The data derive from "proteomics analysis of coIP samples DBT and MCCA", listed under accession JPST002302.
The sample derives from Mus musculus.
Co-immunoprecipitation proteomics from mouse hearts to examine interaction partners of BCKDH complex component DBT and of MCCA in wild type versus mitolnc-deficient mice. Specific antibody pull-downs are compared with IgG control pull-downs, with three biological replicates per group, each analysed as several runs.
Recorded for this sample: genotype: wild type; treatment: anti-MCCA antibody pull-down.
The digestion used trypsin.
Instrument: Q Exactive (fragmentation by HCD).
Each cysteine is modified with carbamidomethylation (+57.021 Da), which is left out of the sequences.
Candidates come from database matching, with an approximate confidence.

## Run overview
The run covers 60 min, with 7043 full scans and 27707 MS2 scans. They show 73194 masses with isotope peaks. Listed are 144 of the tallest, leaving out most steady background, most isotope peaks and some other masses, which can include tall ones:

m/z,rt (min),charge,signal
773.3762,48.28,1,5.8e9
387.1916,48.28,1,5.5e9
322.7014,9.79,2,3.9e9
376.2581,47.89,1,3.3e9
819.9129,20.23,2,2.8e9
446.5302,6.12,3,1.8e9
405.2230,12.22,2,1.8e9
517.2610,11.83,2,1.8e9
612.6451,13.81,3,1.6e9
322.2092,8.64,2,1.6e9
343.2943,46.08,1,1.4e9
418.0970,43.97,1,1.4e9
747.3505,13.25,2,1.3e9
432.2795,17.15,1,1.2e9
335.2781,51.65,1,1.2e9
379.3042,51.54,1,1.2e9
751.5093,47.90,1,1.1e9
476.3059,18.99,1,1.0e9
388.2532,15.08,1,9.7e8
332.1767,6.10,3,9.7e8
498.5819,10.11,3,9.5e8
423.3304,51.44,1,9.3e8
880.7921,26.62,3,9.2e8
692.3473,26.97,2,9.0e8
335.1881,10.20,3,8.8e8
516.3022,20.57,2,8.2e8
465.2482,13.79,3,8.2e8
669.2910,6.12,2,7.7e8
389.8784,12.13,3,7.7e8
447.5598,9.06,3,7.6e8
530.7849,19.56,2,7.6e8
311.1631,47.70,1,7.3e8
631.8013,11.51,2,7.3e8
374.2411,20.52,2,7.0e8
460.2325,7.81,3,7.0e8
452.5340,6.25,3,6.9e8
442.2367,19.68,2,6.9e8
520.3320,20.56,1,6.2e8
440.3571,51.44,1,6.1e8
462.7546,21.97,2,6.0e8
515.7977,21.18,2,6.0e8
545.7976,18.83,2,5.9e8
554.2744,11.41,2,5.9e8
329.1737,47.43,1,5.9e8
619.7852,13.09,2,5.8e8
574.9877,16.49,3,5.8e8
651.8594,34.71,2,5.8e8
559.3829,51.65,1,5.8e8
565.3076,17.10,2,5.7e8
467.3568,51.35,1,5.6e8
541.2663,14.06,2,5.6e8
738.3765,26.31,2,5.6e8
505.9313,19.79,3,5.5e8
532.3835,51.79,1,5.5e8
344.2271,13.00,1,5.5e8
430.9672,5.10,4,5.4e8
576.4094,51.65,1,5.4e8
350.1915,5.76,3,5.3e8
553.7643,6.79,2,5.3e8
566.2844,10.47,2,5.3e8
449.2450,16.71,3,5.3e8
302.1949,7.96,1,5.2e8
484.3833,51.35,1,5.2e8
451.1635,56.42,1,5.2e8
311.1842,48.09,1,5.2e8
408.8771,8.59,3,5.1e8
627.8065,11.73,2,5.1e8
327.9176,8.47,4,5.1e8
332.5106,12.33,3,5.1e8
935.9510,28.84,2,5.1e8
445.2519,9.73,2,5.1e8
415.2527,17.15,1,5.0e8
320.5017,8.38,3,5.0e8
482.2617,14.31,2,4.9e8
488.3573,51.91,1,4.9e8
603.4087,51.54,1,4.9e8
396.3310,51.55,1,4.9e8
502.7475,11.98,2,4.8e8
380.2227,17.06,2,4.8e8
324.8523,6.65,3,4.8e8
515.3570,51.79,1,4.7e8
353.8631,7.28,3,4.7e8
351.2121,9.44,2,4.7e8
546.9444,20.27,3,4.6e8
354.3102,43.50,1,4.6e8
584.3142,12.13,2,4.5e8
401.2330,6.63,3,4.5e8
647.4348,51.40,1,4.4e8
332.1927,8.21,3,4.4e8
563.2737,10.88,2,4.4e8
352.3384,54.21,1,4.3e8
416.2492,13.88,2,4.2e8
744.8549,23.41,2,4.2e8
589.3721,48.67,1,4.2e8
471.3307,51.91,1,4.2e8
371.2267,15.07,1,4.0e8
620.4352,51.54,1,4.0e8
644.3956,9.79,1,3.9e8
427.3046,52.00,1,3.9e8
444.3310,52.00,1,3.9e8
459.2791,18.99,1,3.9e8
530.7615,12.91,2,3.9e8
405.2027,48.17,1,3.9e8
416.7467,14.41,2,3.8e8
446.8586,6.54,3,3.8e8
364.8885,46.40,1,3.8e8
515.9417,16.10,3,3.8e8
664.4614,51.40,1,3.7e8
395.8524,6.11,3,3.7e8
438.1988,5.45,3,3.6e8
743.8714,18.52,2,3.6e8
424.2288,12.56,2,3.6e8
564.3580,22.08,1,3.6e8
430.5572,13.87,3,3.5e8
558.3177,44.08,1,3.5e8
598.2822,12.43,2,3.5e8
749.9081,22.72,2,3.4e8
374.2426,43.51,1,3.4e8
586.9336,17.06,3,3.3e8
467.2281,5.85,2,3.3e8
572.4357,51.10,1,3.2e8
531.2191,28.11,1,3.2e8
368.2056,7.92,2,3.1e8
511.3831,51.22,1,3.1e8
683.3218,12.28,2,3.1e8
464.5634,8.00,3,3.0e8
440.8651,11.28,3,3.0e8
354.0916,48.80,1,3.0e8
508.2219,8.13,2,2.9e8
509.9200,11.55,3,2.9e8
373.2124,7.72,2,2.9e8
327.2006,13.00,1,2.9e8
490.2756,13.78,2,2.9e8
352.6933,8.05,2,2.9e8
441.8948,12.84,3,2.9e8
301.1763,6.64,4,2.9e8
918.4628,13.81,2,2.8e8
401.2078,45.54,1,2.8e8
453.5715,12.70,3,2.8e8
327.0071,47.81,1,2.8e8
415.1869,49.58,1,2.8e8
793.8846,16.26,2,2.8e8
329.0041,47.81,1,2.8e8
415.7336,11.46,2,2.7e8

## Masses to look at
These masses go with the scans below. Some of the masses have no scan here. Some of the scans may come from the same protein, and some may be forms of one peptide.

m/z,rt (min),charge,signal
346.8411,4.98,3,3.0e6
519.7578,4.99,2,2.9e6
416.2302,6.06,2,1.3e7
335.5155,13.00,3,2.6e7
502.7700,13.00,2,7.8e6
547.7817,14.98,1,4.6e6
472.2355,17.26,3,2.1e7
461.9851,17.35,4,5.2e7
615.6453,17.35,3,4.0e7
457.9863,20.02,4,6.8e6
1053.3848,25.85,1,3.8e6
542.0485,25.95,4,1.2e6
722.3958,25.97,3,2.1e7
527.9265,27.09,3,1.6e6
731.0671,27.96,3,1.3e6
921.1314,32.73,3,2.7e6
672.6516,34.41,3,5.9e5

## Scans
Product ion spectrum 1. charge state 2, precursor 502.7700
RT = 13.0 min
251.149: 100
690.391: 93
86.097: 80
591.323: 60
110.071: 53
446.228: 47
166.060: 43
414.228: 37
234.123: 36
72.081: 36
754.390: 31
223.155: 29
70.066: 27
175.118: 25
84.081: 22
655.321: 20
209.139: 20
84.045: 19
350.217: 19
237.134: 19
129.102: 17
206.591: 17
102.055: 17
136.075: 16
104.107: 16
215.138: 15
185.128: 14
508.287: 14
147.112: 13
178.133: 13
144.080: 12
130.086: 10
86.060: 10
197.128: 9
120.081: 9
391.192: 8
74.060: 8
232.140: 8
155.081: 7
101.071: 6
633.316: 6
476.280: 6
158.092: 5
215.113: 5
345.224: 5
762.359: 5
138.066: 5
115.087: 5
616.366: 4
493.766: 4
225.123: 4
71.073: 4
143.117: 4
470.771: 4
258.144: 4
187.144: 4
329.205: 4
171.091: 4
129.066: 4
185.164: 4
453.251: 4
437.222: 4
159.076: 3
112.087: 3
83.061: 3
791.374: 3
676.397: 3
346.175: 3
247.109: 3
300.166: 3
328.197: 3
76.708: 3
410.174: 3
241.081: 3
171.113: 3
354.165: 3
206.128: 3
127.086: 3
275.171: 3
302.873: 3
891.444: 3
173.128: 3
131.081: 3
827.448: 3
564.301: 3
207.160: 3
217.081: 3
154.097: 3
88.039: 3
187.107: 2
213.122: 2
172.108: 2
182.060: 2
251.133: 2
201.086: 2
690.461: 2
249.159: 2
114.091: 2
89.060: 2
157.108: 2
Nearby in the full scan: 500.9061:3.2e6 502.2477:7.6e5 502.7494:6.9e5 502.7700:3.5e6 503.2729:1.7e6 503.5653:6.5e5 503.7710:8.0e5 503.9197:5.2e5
Peptide: LHVM[Oxidation]YIGR (prob. 0.99)
Source protein: Titin (Ttn, A2ASS6)
Marked peaks:
y1+ 175.118
y2+ 232.140
y3+ 345.224
y4+ 508.287
y5+ 655.321
y6+ 754.390
y7+ 891.444
y7++ 446.228
b2+ 251.149
b3+ 350.217
y1-H2O+ 157.108
y1-NH3+ 158.092
y2-NH3+ 215.113
y3-NH3+ 328.197
y5-CH4SO+ 591.323
y6-CH4SO+ 690.391
y7-CH4SO+ 827.448
y7-CH4SO++ 414.228
a2+ 223.155
p-CH4SO++ 470.771
p-H2O++ 493.766
IG-CO internal 143.117
IG internal 171.113
HV-CO internal 209.139
HV internal 237.134
VM[Oxidation] internal 247.109
VM[Oxidation]Y internal 410.174
imm V 72.081
imm L/I 86.097
imm H 110.071
imm R-NH3 112.087
imm Y 136.075

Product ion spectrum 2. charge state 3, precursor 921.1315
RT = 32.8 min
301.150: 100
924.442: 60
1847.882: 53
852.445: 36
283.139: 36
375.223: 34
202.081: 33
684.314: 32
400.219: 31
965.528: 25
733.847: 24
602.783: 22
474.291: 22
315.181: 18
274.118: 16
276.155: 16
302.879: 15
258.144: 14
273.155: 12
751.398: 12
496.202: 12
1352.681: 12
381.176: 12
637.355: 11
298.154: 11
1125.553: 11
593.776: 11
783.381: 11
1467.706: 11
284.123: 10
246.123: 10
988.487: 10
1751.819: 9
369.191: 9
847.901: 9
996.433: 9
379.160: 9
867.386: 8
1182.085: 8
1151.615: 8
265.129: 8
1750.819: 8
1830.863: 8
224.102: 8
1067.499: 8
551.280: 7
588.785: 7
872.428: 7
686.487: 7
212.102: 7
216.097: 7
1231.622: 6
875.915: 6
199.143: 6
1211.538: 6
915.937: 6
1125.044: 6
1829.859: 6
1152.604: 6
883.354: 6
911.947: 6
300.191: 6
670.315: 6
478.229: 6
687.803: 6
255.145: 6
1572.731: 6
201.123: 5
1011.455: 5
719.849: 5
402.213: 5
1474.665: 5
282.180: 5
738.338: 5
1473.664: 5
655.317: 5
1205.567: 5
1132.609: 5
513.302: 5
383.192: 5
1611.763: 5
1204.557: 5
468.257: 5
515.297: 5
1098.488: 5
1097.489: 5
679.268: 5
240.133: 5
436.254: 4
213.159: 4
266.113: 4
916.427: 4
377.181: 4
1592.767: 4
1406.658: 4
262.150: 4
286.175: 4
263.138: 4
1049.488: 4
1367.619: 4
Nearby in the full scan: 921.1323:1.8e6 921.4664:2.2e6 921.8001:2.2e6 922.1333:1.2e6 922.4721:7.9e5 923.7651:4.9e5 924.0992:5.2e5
Peptide: NSVVISWKPPADDGGSWITNYVVEK (prob. 0.99)
Source protein: Titin (Ttn, A2ASS6)
Marked peaks:
y2+ 276.155
y3+ 375.223
y4+ 474.291
y5+ 637.355
y6+ 751.398
y7+ 852.445
y8+ 965.528
y9+ 1151.615
y12+ 1352.681
y13+ 1467.706
y16+ 1750.819
y16++ 875.915
y17+ 1847.882
y17++ 924.442
y18++ 988.487
y20++ 1125.044
b2+ 202.081
b3+ 301.150
b4+ 400.219
b5+ 513.302
y2-H2O+ 258.144
y17-H2O+ 1829.859
y17-NH3+ 1830.863
y17-NH3++ 915.937
b3-H2O+ 283.139
b3-NH3+ 284.123
b4-NH3+ 383.192
b16-H2O+ 1592.767
a3+ 273.155
VV internal 199.143
IS internal 201.123
VI internal 213.159
TN internal 216.097
SW-CO internal 246.123
YV internal 263.138
SW internal 274.118
VIS-H2O internal 282.180
SVV internal 286.175
VIS internal 300.191
WK internal 315.181
NYV internal 377.181
TNY internal 379.160
PPAD internal 381.176
SWK internal 402.213
TNYV internal 478.229
PPADD internal 496.202
ISWK internal 515.297
y20++ 13C 1125.553
y16+ 13C 1751.819

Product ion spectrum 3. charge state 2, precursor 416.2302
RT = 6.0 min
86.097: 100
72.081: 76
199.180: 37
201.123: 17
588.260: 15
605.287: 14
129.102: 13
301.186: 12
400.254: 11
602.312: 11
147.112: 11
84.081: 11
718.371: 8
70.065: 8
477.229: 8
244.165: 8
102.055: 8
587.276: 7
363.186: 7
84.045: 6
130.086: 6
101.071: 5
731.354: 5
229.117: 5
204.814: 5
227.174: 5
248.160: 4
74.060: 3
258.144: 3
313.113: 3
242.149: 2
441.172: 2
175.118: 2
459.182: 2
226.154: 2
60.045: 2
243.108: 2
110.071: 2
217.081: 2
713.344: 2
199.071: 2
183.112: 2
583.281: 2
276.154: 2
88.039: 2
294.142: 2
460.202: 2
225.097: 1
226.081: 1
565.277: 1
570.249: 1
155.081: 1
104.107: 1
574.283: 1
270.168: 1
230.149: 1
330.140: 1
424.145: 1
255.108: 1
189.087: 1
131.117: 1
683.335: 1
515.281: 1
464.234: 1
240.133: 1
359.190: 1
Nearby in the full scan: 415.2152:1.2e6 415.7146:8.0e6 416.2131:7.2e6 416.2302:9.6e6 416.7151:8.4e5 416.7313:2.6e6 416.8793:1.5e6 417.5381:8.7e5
Peptide: LLQNSEK (prob. 0.99)
Source protein: Titin (Ttn, A2ASS6)
Marked peaks:
y1+ 147.112
y2+ 276.154
y3+ 363.186
y4+ 477.229
y5+ 605.287
y6+ 718.371
b2+ 227.174
y1-H2O+ 129.102
y1-NH3+ 130.086
y2-H2O+ 258.144
y4-NH3+ 460.202
y5-H2O+ 587.276
y5-NH3+ 588.260
y5-H2O++ 294.142
a2+ 199.180
SE-CO internal 189.087
SE-H2O internal 199.071
SE internal 217.081
LQ internal 242.149
QN internal 243.108
QNS internal 330.140
QNSE internal 459.182
imm S 60.045
imm E-H2O 84.045
imm K-NH3 84.081
imm L/I 86.097
imm Q 101.071
imm E 102.055

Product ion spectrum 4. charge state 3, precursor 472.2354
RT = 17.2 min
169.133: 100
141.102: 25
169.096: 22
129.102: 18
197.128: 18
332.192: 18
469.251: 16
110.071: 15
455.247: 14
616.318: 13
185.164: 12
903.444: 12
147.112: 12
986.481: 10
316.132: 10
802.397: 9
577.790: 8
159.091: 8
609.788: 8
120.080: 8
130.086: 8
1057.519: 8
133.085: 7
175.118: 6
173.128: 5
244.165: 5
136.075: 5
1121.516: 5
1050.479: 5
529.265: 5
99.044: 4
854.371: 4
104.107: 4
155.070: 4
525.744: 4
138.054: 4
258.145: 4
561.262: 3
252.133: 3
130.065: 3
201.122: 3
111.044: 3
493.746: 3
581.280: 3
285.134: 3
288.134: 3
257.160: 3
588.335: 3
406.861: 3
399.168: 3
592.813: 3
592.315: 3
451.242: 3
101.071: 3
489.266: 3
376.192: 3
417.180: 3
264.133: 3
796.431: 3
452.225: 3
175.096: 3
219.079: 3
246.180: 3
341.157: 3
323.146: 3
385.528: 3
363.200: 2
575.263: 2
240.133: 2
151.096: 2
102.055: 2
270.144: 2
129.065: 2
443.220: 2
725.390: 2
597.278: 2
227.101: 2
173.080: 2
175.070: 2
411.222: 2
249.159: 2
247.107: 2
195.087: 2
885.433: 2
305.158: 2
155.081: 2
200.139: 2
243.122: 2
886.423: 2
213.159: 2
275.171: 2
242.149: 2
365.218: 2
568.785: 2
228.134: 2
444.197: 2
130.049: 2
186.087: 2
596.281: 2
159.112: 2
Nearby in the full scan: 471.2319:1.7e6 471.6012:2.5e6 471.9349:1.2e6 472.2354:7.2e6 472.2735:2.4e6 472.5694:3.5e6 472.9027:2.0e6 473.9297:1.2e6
Peptide: PVPAM[Oxidation]TWFHGQK (prob. 0.99)
Source protein: Titin (Ttn, A2ASS6)
Marked peaks:
y1+ 147.112
y2+ 275.171
y3+ 332.192
y4+ 469.251
y5+ 616.318
y6+ 802.397
y7+ 903.444
y7++ 452.225
y8+ 1050.479
y8++ 525.744
y9+ 1121.516
y9++ 561.262
y10++ 609.788
y10+++ 406.861
b2+ 197.128
b4+ 365.218
y1-H2O+ 129.102
y1-NH3+ 130.086
y2-H2O+ 257.160
y2-NH3+ 258.145
y4-H2O+ 451.242
y7-H2O+ 885.433
y7-NH3+ 886.423
y7-H2O++ 443.220
y8-CH4SO+ 986.481
y8-CH4SO++ 493.746
y9-CH4SO+ 1057.519
y9-CH4SO++ 529.265
y10-CH4SO++ 577.790
a2+ 169.133
PA-CO internal 141.102
PA internal 169.096
GQ internal 186.087
HG internal 195.087
AM[Oxidation] internal 219.079
FH internal 285.134
TW internal 288.134
PAM[Oxidation] internal 316.132
HGQ internal 323.146
PAM[Oxidation]T internal 417.180
imm Q 101.071
imm H 110.071
imm F 120.080
imm W 159.091

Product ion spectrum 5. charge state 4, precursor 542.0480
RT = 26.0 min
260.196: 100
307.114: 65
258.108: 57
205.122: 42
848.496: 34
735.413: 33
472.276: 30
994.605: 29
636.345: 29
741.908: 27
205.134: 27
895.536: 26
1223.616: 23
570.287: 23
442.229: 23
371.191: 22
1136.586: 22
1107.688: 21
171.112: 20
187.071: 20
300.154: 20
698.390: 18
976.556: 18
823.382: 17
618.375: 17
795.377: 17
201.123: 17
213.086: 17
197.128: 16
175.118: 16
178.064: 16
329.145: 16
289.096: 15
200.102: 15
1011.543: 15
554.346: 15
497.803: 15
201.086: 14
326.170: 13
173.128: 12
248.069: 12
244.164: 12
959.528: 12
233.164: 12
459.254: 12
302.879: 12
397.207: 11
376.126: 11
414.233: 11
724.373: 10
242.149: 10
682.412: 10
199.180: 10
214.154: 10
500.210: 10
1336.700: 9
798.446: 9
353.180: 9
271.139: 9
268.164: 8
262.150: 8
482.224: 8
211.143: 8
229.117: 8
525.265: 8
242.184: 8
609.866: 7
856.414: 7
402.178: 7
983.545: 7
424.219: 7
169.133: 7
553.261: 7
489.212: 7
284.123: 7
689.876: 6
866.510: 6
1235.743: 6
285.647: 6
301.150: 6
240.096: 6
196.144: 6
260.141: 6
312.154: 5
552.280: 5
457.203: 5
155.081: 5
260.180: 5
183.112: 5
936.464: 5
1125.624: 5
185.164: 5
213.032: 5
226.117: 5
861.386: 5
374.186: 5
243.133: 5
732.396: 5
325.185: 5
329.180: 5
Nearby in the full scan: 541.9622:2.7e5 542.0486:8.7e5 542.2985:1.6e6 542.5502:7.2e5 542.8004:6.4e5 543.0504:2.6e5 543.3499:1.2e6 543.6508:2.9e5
Peptide: LGEAAQLSCQIVGRPLPDIK (prob. 0.99)
Source protein: Titin (Ttn, A2ASS6)
Marked peaks:
y2+ 260.196
y4+ 472.276
y6+ 682.412
y8+ 895.536
y9+ 994.605
y9++ 497.803
y10+ 1107.688
y10++ 554.346
y11+ 1235.743
y11++ 618.375
y12++ 698.390
y13++ 741.908
y14++ 798.446
b2+ 171.112
b3+ 300.154
b4+ 371.191
b5+ 442.229
b6+ 570.287
y2-H2O+ 242.184
y11-NH3++ 609.866
y12-NH3++ 689.876
b4-H2O+ 353.180
b5-H2O+ 424.219
b6-H2O+ 552.280
b6-NH3+ 553.261
a5+ 414.233
GEA-H2O internal 240.096
GEA internal 258.108
AAQ internal 271.139
LPD internal 326.170
GEAA internal 329.145
QLS internal 329.180
SCQ internal 376.126
CQI internal 402.178
QLSC internal 489.212

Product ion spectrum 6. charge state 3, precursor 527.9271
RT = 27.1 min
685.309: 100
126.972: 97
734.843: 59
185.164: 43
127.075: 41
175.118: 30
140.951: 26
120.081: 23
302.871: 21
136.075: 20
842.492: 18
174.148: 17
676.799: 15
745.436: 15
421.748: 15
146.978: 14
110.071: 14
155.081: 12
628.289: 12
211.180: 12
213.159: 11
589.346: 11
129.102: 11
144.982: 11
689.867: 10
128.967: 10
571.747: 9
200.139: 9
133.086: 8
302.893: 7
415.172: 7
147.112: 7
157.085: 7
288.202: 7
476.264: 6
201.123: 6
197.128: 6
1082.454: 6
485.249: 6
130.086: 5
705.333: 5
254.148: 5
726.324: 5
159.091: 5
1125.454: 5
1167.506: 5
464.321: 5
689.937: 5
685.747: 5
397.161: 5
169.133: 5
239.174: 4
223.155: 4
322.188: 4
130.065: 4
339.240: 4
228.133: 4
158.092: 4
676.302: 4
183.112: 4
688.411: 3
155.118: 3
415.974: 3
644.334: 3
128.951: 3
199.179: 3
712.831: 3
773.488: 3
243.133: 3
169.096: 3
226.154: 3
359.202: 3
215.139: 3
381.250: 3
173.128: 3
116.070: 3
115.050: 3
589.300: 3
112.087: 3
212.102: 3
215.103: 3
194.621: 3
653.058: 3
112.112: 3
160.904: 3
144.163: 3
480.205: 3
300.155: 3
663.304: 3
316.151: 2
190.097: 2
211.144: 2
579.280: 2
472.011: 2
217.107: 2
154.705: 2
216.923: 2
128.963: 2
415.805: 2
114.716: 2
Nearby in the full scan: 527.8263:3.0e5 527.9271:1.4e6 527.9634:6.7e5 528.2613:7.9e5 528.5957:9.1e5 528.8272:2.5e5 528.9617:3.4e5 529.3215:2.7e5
Peptide: IVNLTENAGYYFR plus a sodium ion in place of a proton (+21.982 Da), site not determined (prob. 0.90)
Source protein: Titin (Ttn, A2ASS6)
Marked peaks:
y1+ 175.118
y2+ 322.188
y3+ 485.249
y5+ 705.333
y9++ 571.747
y10++ 628.289
y11++ 685.309
y12++ 734.843
b2+ 213.159
y1-NH3+ 158.092
y9-NH3+ 1125.454
y11-H2O++ 676.302
y11-NH3++ 676.799
y12-NH3++ 726.324
a2+ 185.164
NLTE[Cation:Na] internal 480.205
imm R-NH3 112.087
imm F 120.081
imm Y 136.075

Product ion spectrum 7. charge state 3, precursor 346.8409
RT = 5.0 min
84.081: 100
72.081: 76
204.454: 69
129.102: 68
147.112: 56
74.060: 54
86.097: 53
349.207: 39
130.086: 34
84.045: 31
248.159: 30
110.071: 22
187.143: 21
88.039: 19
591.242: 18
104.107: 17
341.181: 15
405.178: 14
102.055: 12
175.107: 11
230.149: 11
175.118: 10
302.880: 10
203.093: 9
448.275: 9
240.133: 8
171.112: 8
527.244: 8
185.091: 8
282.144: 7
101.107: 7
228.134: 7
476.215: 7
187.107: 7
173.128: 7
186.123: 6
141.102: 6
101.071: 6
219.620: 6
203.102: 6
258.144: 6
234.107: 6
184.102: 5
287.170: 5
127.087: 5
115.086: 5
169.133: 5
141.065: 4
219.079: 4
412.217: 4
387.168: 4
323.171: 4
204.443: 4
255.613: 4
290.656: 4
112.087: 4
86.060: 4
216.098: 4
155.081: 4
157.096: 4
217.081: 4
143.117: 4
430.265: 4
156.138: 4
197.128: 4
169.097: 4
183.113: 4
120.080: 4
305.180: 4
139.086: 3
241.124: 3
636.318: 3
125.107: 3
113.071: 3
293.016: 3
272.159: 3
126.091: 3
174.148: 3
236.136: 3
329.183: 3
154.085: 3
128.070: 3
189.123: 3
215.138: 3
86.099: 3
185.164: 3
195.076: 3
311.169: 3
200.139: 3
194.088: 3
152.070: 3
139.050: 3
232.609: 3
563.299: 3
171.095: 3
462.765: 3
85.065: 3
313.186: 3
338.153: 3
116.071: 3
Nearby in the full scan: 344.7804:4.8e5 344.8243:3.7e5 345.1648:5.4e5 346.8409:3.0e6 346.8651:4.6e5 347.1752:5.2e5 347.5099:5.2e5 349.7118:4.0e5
Peptide: KEM[Oxidation]ADVTTK (prob. 0.99)
Source protein: Titin (Ttn, A2ASS6)
Marked peaks:
y1+ 147.112
y1++ 74.060
y2+ 248.159
y3+ 349.207
y3++ 175.107
y4+ 448.275
y5+ 563.299
b2+ 258.144
b3+ 405.178
b3++ 203.093
b4+ 476.215
b5+ 591.242
y1-H2O+ 129.102
y1-NH3+ 130.086
y2-NH3++ 116.071
y4-H2O+ 430.265
b2-H2O+ 240.133
b3-CH4SO+ 341.181
b3-H2O+ 387.168
b3-H2O++ 194.088
b4-CH4SO+ 412.217
b5-CH4SO+ 527.244
a1+ 101.107
a2+ 230.149
imm V 72.081
imm E-H2O 84.045
imm K-NH3 84.081
imm D 88.039
imm E 102.055

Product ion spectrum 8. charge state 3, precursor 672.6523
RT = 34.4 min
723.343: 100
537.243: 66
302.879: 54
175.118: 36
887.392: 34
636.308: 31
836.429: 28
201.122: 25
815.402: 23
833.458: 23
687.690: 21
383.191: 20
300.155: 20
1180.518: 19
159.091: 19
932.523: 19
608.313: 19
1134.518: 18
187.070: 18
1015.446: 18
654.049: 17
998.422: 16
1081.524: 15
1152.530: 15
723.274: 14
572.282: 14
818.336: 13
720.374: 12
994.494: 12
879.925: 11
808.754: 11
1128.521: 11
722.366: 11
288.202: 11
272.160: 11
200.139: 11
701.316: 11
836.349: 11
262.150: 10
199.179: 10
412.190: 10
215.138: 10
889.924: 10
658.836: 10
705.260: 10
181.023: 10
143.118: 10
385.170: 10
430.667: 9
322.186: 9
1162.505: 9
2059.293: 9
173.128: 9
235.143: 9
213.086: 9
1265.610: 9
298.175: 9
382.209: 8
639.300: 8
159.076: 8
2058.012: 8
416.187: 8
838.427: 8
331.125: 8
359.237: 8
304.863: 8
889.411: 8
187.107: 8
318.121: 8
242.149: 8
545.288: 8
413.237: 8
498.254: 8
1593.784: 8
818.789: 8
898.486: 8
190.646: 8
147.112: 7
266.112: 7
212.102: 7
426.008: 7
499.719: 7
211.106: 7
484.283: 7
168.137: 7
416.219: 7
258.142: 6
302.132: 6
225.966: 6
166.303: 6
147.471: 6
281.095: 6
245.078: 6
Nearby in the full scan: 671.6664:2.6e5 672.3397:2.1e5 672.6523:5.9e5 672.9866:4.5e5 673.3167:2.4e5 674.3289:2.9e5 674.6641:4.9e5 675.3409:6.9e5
Peptide: unassigned

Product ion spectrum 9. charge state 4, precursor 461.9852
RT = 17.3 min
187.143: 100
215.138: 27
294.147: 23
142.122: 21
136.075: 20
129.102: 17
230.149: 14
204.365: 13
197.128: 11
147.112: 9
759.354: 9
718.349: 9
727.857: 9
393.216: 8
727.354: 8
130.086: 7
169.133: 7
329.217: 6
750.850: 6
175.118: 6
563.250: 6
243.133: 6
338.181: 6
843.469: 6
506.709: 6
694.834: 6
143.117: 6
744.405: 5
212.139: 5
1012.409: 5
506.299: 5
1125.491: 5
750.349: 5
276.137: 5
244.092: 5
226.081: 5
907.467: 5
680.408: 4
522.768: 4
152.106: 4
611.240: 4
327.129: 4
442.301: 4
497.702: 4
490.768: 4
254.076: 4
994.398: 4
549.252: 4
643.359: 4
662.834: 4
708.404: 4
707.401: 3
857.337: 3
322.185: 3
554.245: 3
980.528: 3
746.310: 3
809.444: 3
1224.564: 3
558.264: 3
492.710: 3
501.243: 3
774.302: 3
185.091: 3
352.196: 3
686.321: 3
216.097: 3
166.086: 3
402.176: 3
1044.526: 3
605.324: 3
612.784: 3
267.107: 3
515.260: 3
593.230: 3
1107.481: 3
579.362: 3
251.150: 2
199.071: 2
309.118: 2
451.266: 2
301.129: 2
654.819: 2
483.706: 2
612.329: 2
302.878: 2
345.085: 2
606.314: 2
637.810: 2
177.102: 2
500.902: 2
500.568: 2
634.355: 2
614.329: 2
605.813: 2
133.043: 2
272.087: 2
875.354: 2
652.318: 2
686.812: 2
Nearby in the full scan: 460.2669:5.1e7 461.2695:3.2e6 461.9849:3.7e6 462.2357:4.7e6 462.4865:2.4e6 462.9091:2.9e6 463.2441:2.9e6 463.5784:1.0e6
Peptide: ITIENTEHYTHLVM[Oxidation]K (prob. 0.99)
Source protein: Titin (Ttn, A2ASS6)
Marked peaks:
y1+ 147.112
y2+ 294.147
y3+ 393.216
y4+ 506.299
y5+ 643.359
y5++ 322.185
y6+ 744.405
y7+ 907.467
y8+ 1044.526
y8++ 522.768
y10++ 637.810
y11++ 694.834
y12++ 759.354
b2+ 215.138
y1-H2O+ 129.102
y1-NH3+ 130.086
y2-CH4SO+ 230.149
y2-H2O+ 276.137
y3-CH4SO+ 329.217
y4-CH4SO+ 442.301
y5-CH4SO+ 579.362
y6-CH4SO+ 680.408
y7-CH4SO+ 843.469
y8-CH4SO+ 980.528
y8-CH4SO++ 490.768
y10-CH4SO++ 605.813
y11-CH4SO++ 662.834
y11-NH3++ 686.321
y12-CH4SO++ 727.354
y12-H2O++ 750.349
b2-H2O+ 197.128
b12-NH3++ 718.349
a2+ 187.143
NT internal 216.097
EN-H2O internal 226.081
IE internal 243.133
EN internal 244.092
HL internal 251.150
EH internal 267.107
HY internal 301.129
THL internal 352.196
HYT internal 402.176
THLV internal 451.266
YTHL internal 515.260
imm Y 136.075
y10-CH4SO++ 13C 606.314
y12-CH4SO++ 13C 727.857
y12-H2O++ 13C 750.850

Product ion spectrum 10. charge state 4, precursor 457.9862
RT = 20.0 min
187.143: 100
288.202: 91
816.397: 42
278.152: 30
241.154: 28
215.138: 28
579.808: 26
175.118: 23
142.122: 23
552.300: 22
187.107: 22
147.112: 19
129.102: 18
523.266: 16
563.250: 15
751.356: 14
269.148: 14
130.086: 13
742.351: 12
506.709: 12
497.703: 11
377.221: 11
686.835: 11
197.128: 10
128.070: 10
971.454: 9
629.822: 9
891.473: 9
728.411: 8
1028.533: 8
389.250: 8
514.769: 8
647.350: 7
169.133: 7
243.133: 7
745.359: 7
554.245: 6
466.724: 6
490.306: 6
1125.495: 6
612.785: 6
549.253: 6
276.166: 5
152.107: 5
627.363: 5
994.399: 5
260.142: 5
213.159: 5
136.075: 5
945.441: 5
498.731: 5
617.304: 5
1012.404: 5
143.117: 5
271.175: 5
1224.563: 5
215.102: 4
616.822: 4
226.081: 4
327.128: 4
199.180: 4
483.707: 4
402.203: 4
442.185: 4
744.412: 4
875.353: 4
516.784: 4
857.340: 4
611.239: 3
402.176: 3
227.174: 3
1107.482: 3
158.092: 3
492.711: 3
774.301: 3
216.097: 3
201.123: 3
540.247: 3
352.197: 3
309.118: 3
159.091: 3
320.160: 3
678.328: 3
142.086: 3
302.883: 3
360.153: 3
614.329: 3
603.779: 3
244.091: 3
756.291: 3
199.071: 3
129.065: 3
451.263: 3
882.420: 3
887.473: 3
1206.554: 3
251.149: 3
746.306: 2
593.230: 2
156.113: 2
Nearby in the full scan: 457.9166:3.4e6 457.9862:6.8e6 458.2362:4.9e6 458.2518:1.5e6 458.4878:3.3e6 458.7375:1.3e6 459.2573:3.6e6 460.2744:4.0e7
Against scan 9, the neutral mass is about 16.00 Da lighter. The peaks in common include scan 9's b2+ and y1+. Shifted by that mass: that scan's y2+ to 278.152, y3+ to 377.221, y4+ to 490.306, y5+ to 627.363, y6+ to 728.411.
Peptide: ITIENTEHYTHLVMK (prob. 0.99)
Source protein: Titin (Ttn, A2ASS6)
Marked peaks:
y1+ 147.112
y2+ 278.152
y3+ 377.221
y4+ 490.306
y5+ 627.363
y6+ 728.411
y7+ 891.473
y8+ 1028.533
y8++ 514.769
y11++ 686.835
y12++ 751.356
b2+ 215.138
y1-H2O+ 129.102
y1-NH3+ 130.086
y2-H2O+ 260.142
y11-NH3++ 678.328
y12-H2O++ 742.351
b2-H2O+ 197.128
a2+ 187.143
THL internal 352.197
HYT internal 402.176
THLV internal 451.263
imm Y 136.075

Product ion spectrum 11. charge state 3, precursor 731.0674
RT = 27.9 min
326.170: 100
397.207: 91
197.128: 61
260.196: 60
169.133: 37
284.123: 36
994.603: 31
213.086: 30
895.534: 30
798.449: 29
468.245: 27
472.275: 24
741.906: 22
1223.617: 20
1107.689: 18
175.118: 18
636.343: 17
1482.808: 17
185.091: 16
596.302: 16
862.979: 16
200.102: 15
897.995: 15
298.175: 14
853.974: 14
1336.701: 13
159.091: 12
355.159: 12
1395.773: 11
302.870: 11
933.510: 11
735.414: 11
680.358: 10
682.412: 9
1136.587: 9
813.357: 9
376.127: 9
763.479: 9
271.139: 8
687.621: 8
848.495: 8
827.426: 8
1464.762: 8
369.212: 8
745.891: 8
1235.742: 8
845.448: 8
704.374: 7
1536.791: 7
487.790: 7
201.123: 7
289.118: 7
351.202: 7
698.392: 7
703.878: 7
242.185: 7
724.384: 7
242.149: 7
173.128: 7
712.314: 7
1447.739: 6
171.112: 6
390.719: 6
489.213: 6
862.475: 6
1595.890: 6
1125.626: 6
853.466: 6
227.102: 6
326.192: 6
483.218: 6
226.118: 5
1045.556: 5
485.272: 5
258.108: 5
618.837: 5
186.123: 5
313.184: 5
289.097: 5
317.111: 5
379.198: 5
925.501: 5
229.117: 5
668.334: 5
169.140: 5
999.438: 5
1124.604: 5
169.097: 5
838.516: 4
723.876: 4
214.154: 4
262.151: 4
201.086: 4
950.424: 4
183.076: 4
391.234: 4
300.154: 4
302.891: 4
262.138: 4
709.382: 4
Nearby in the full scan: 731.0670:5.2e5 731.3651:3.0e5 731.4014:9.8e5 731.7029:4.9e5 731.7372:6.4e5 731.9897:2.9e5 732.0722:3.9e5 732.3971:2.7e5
Relative to scan 5, the neutral mass is about 26.02 Da heavier. Recurring here: scan 5's y6+, y8+, y9+, y10+, y11+, y12++, y13++ and y14++. Shifted by that mass: scan 5's b2+ to 197.128, b3+ to 326.170, b4+ to 397.207, b5+ to 468.245, b6+ to 596.302.
Peptide: [Delta:H(2)C(2)]-LGEAAQLSCQIVGRPLPDIK (prob. 0.90)
Source protein: Titin (Ttn, A2ASS6)
Marked peaks:
y2+ 260.196
y4+ 472.275
y6+ 682.412
y7+ 838.516
y8+ 895.534
y9+ 994.603
y10+ 1107.689
y11+ 1235.742
y12+ 1395.773
y12++ 698.392
y13+ 1482.808
y13++ 741.906
y14+ 1595.890
y14++ 798.449
y15++ 862.475
y16++ 897.995
y17++ 933.510
b2+ 197.128
b3+ 326.170
b4+ 397.207
b5+ 468.245
b6+ 596.302
b7+ 709.382
y2-H2O+ 242.185
y15-H2O++ 853.466
b4-H2O+ 379.198
a2+ 169.133
a3+ 298.175
a4+ 369.212
LS-CO internal 173.128
EA-H2O internal 183.076
PD-CO internal 185.091
AQ internal 200.102
EA internal 201.086
LS internal 201.123
PD internal 213.086
QL-CO internal 214.154
DI internal 229.117
QL internal 242.149
GEA internal 258.108
AAQ internal 271.139
CQ internal 289.097
AQL internal 313.184
SCQ internal 376.127
QLSC internal 489.213

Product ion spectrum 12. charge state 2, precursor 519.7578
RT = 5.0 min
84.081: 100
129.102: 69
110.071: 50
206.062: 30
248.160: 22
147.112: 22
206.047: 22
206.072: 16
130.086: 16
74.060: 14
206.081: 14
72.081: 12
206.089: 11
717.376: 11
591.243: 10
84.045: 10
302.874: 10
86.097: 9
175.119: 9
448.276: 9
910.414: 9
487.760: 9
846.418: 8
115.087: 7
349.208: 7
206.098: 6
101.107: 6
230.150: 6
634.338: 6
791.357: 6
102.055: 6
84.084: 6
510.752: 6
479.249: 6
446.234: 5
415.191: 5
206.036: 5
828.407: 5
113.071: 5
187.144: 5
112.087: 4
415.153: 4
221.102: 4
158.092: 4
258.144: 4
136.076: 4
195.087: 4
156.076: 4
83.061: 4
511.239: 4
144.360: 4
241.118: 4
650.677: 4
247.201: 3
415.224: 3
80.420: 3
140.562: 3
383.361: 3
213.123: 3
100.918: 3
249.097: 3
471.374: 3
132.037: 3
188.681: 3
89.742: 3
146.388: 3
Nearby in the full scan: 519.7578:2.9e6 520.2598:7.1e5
Same neutral mass as scan 7, at another charge and at about the same time. Shared peaks include scan 7's b2+, b5+, y1+, y2+, y3+ and y4+.
Peptide: KEM[Oxidation]ADVTTK (prob. 0.99)
Source protein: Titin (Ttn, A2ASS6)
Marked peaks:
y1+ 147.112
y2+ 248.160
y3+ 349.208
y4+ 448.276
y6+ 634.338
y8+ 910.414
b2+ 258.144
b5+ 591.243
b7+ 791.357
y1-H2O+ 129.102
y1-NH3+ 130.086
y7-CH4SO+ 717.376
y8-CH4SO+ 846.418
b2-NH3+ 241.118
b8-CH4SO+ 828.407
a1+ 101.107
a2+ 230.150
p-CH4SO++ 487.760
p-H2O++ 510.752
imm V 72.081
imm T 74.060
imm E-H2O 84.045
imm K-NH3 84.081
imm E 102.055

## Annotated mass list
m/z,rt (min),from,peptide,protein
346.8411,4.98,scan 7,KEM[Oxidation]ADVTTK,Ttn
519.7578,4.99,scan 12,KEM[Oxidation]ADVTTK,Ttn
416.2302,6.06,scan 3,LLQNSEK,Ttn
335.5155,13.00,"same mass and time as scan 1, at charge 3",LHVM[Oxidation]YIGR,Ttn
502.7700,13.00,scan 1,LHVM[Oxidation]YIGR,Ttn
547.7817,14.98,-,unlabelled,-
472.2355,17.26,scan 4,PVPAM[Oxidation]TWFHGQK,Ttn
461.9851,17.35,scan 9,ITIENTEHYTHLVM[Oxidation]K,Ttn
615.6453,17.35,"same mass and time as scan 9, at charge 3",ITIENTEHYTHLVM[Oxidation]K,Ttn
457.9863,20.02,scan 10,ITIENTEHYTHLVMK,Ttn
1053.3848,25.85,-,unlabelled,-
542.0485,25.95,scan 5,LGEAAQLSCQIVGRPLPDIK,Ttn
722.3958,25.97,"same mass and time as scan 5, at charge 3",LGEAAQLSCQIVGRPLPDIK,Ttn
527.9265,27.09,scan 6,"IVNLTENAGYYFR plus a sodium ion in place of a proton (+21.982 Da), site not determined",Ttn
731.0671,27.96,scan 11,[Delta:H(2)C(2)]-LGEAAQLSCQIVGRPLPDIK,Ttn
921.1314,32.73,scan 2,NSVVISWKPPADDGGSWITNYVVEK,Ttn
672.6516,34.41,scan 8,unlabelled,-

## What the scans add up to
- Scans 1, 2, 3, 4, 5, 6, 7, 9, 10, 11 and 12: 8 peptides of Titin (Ttn, A2ASS6). These scans cover residues 32326-32354, 32437-32478, 32527-32551 and 32574-32586 of its 35213 residues.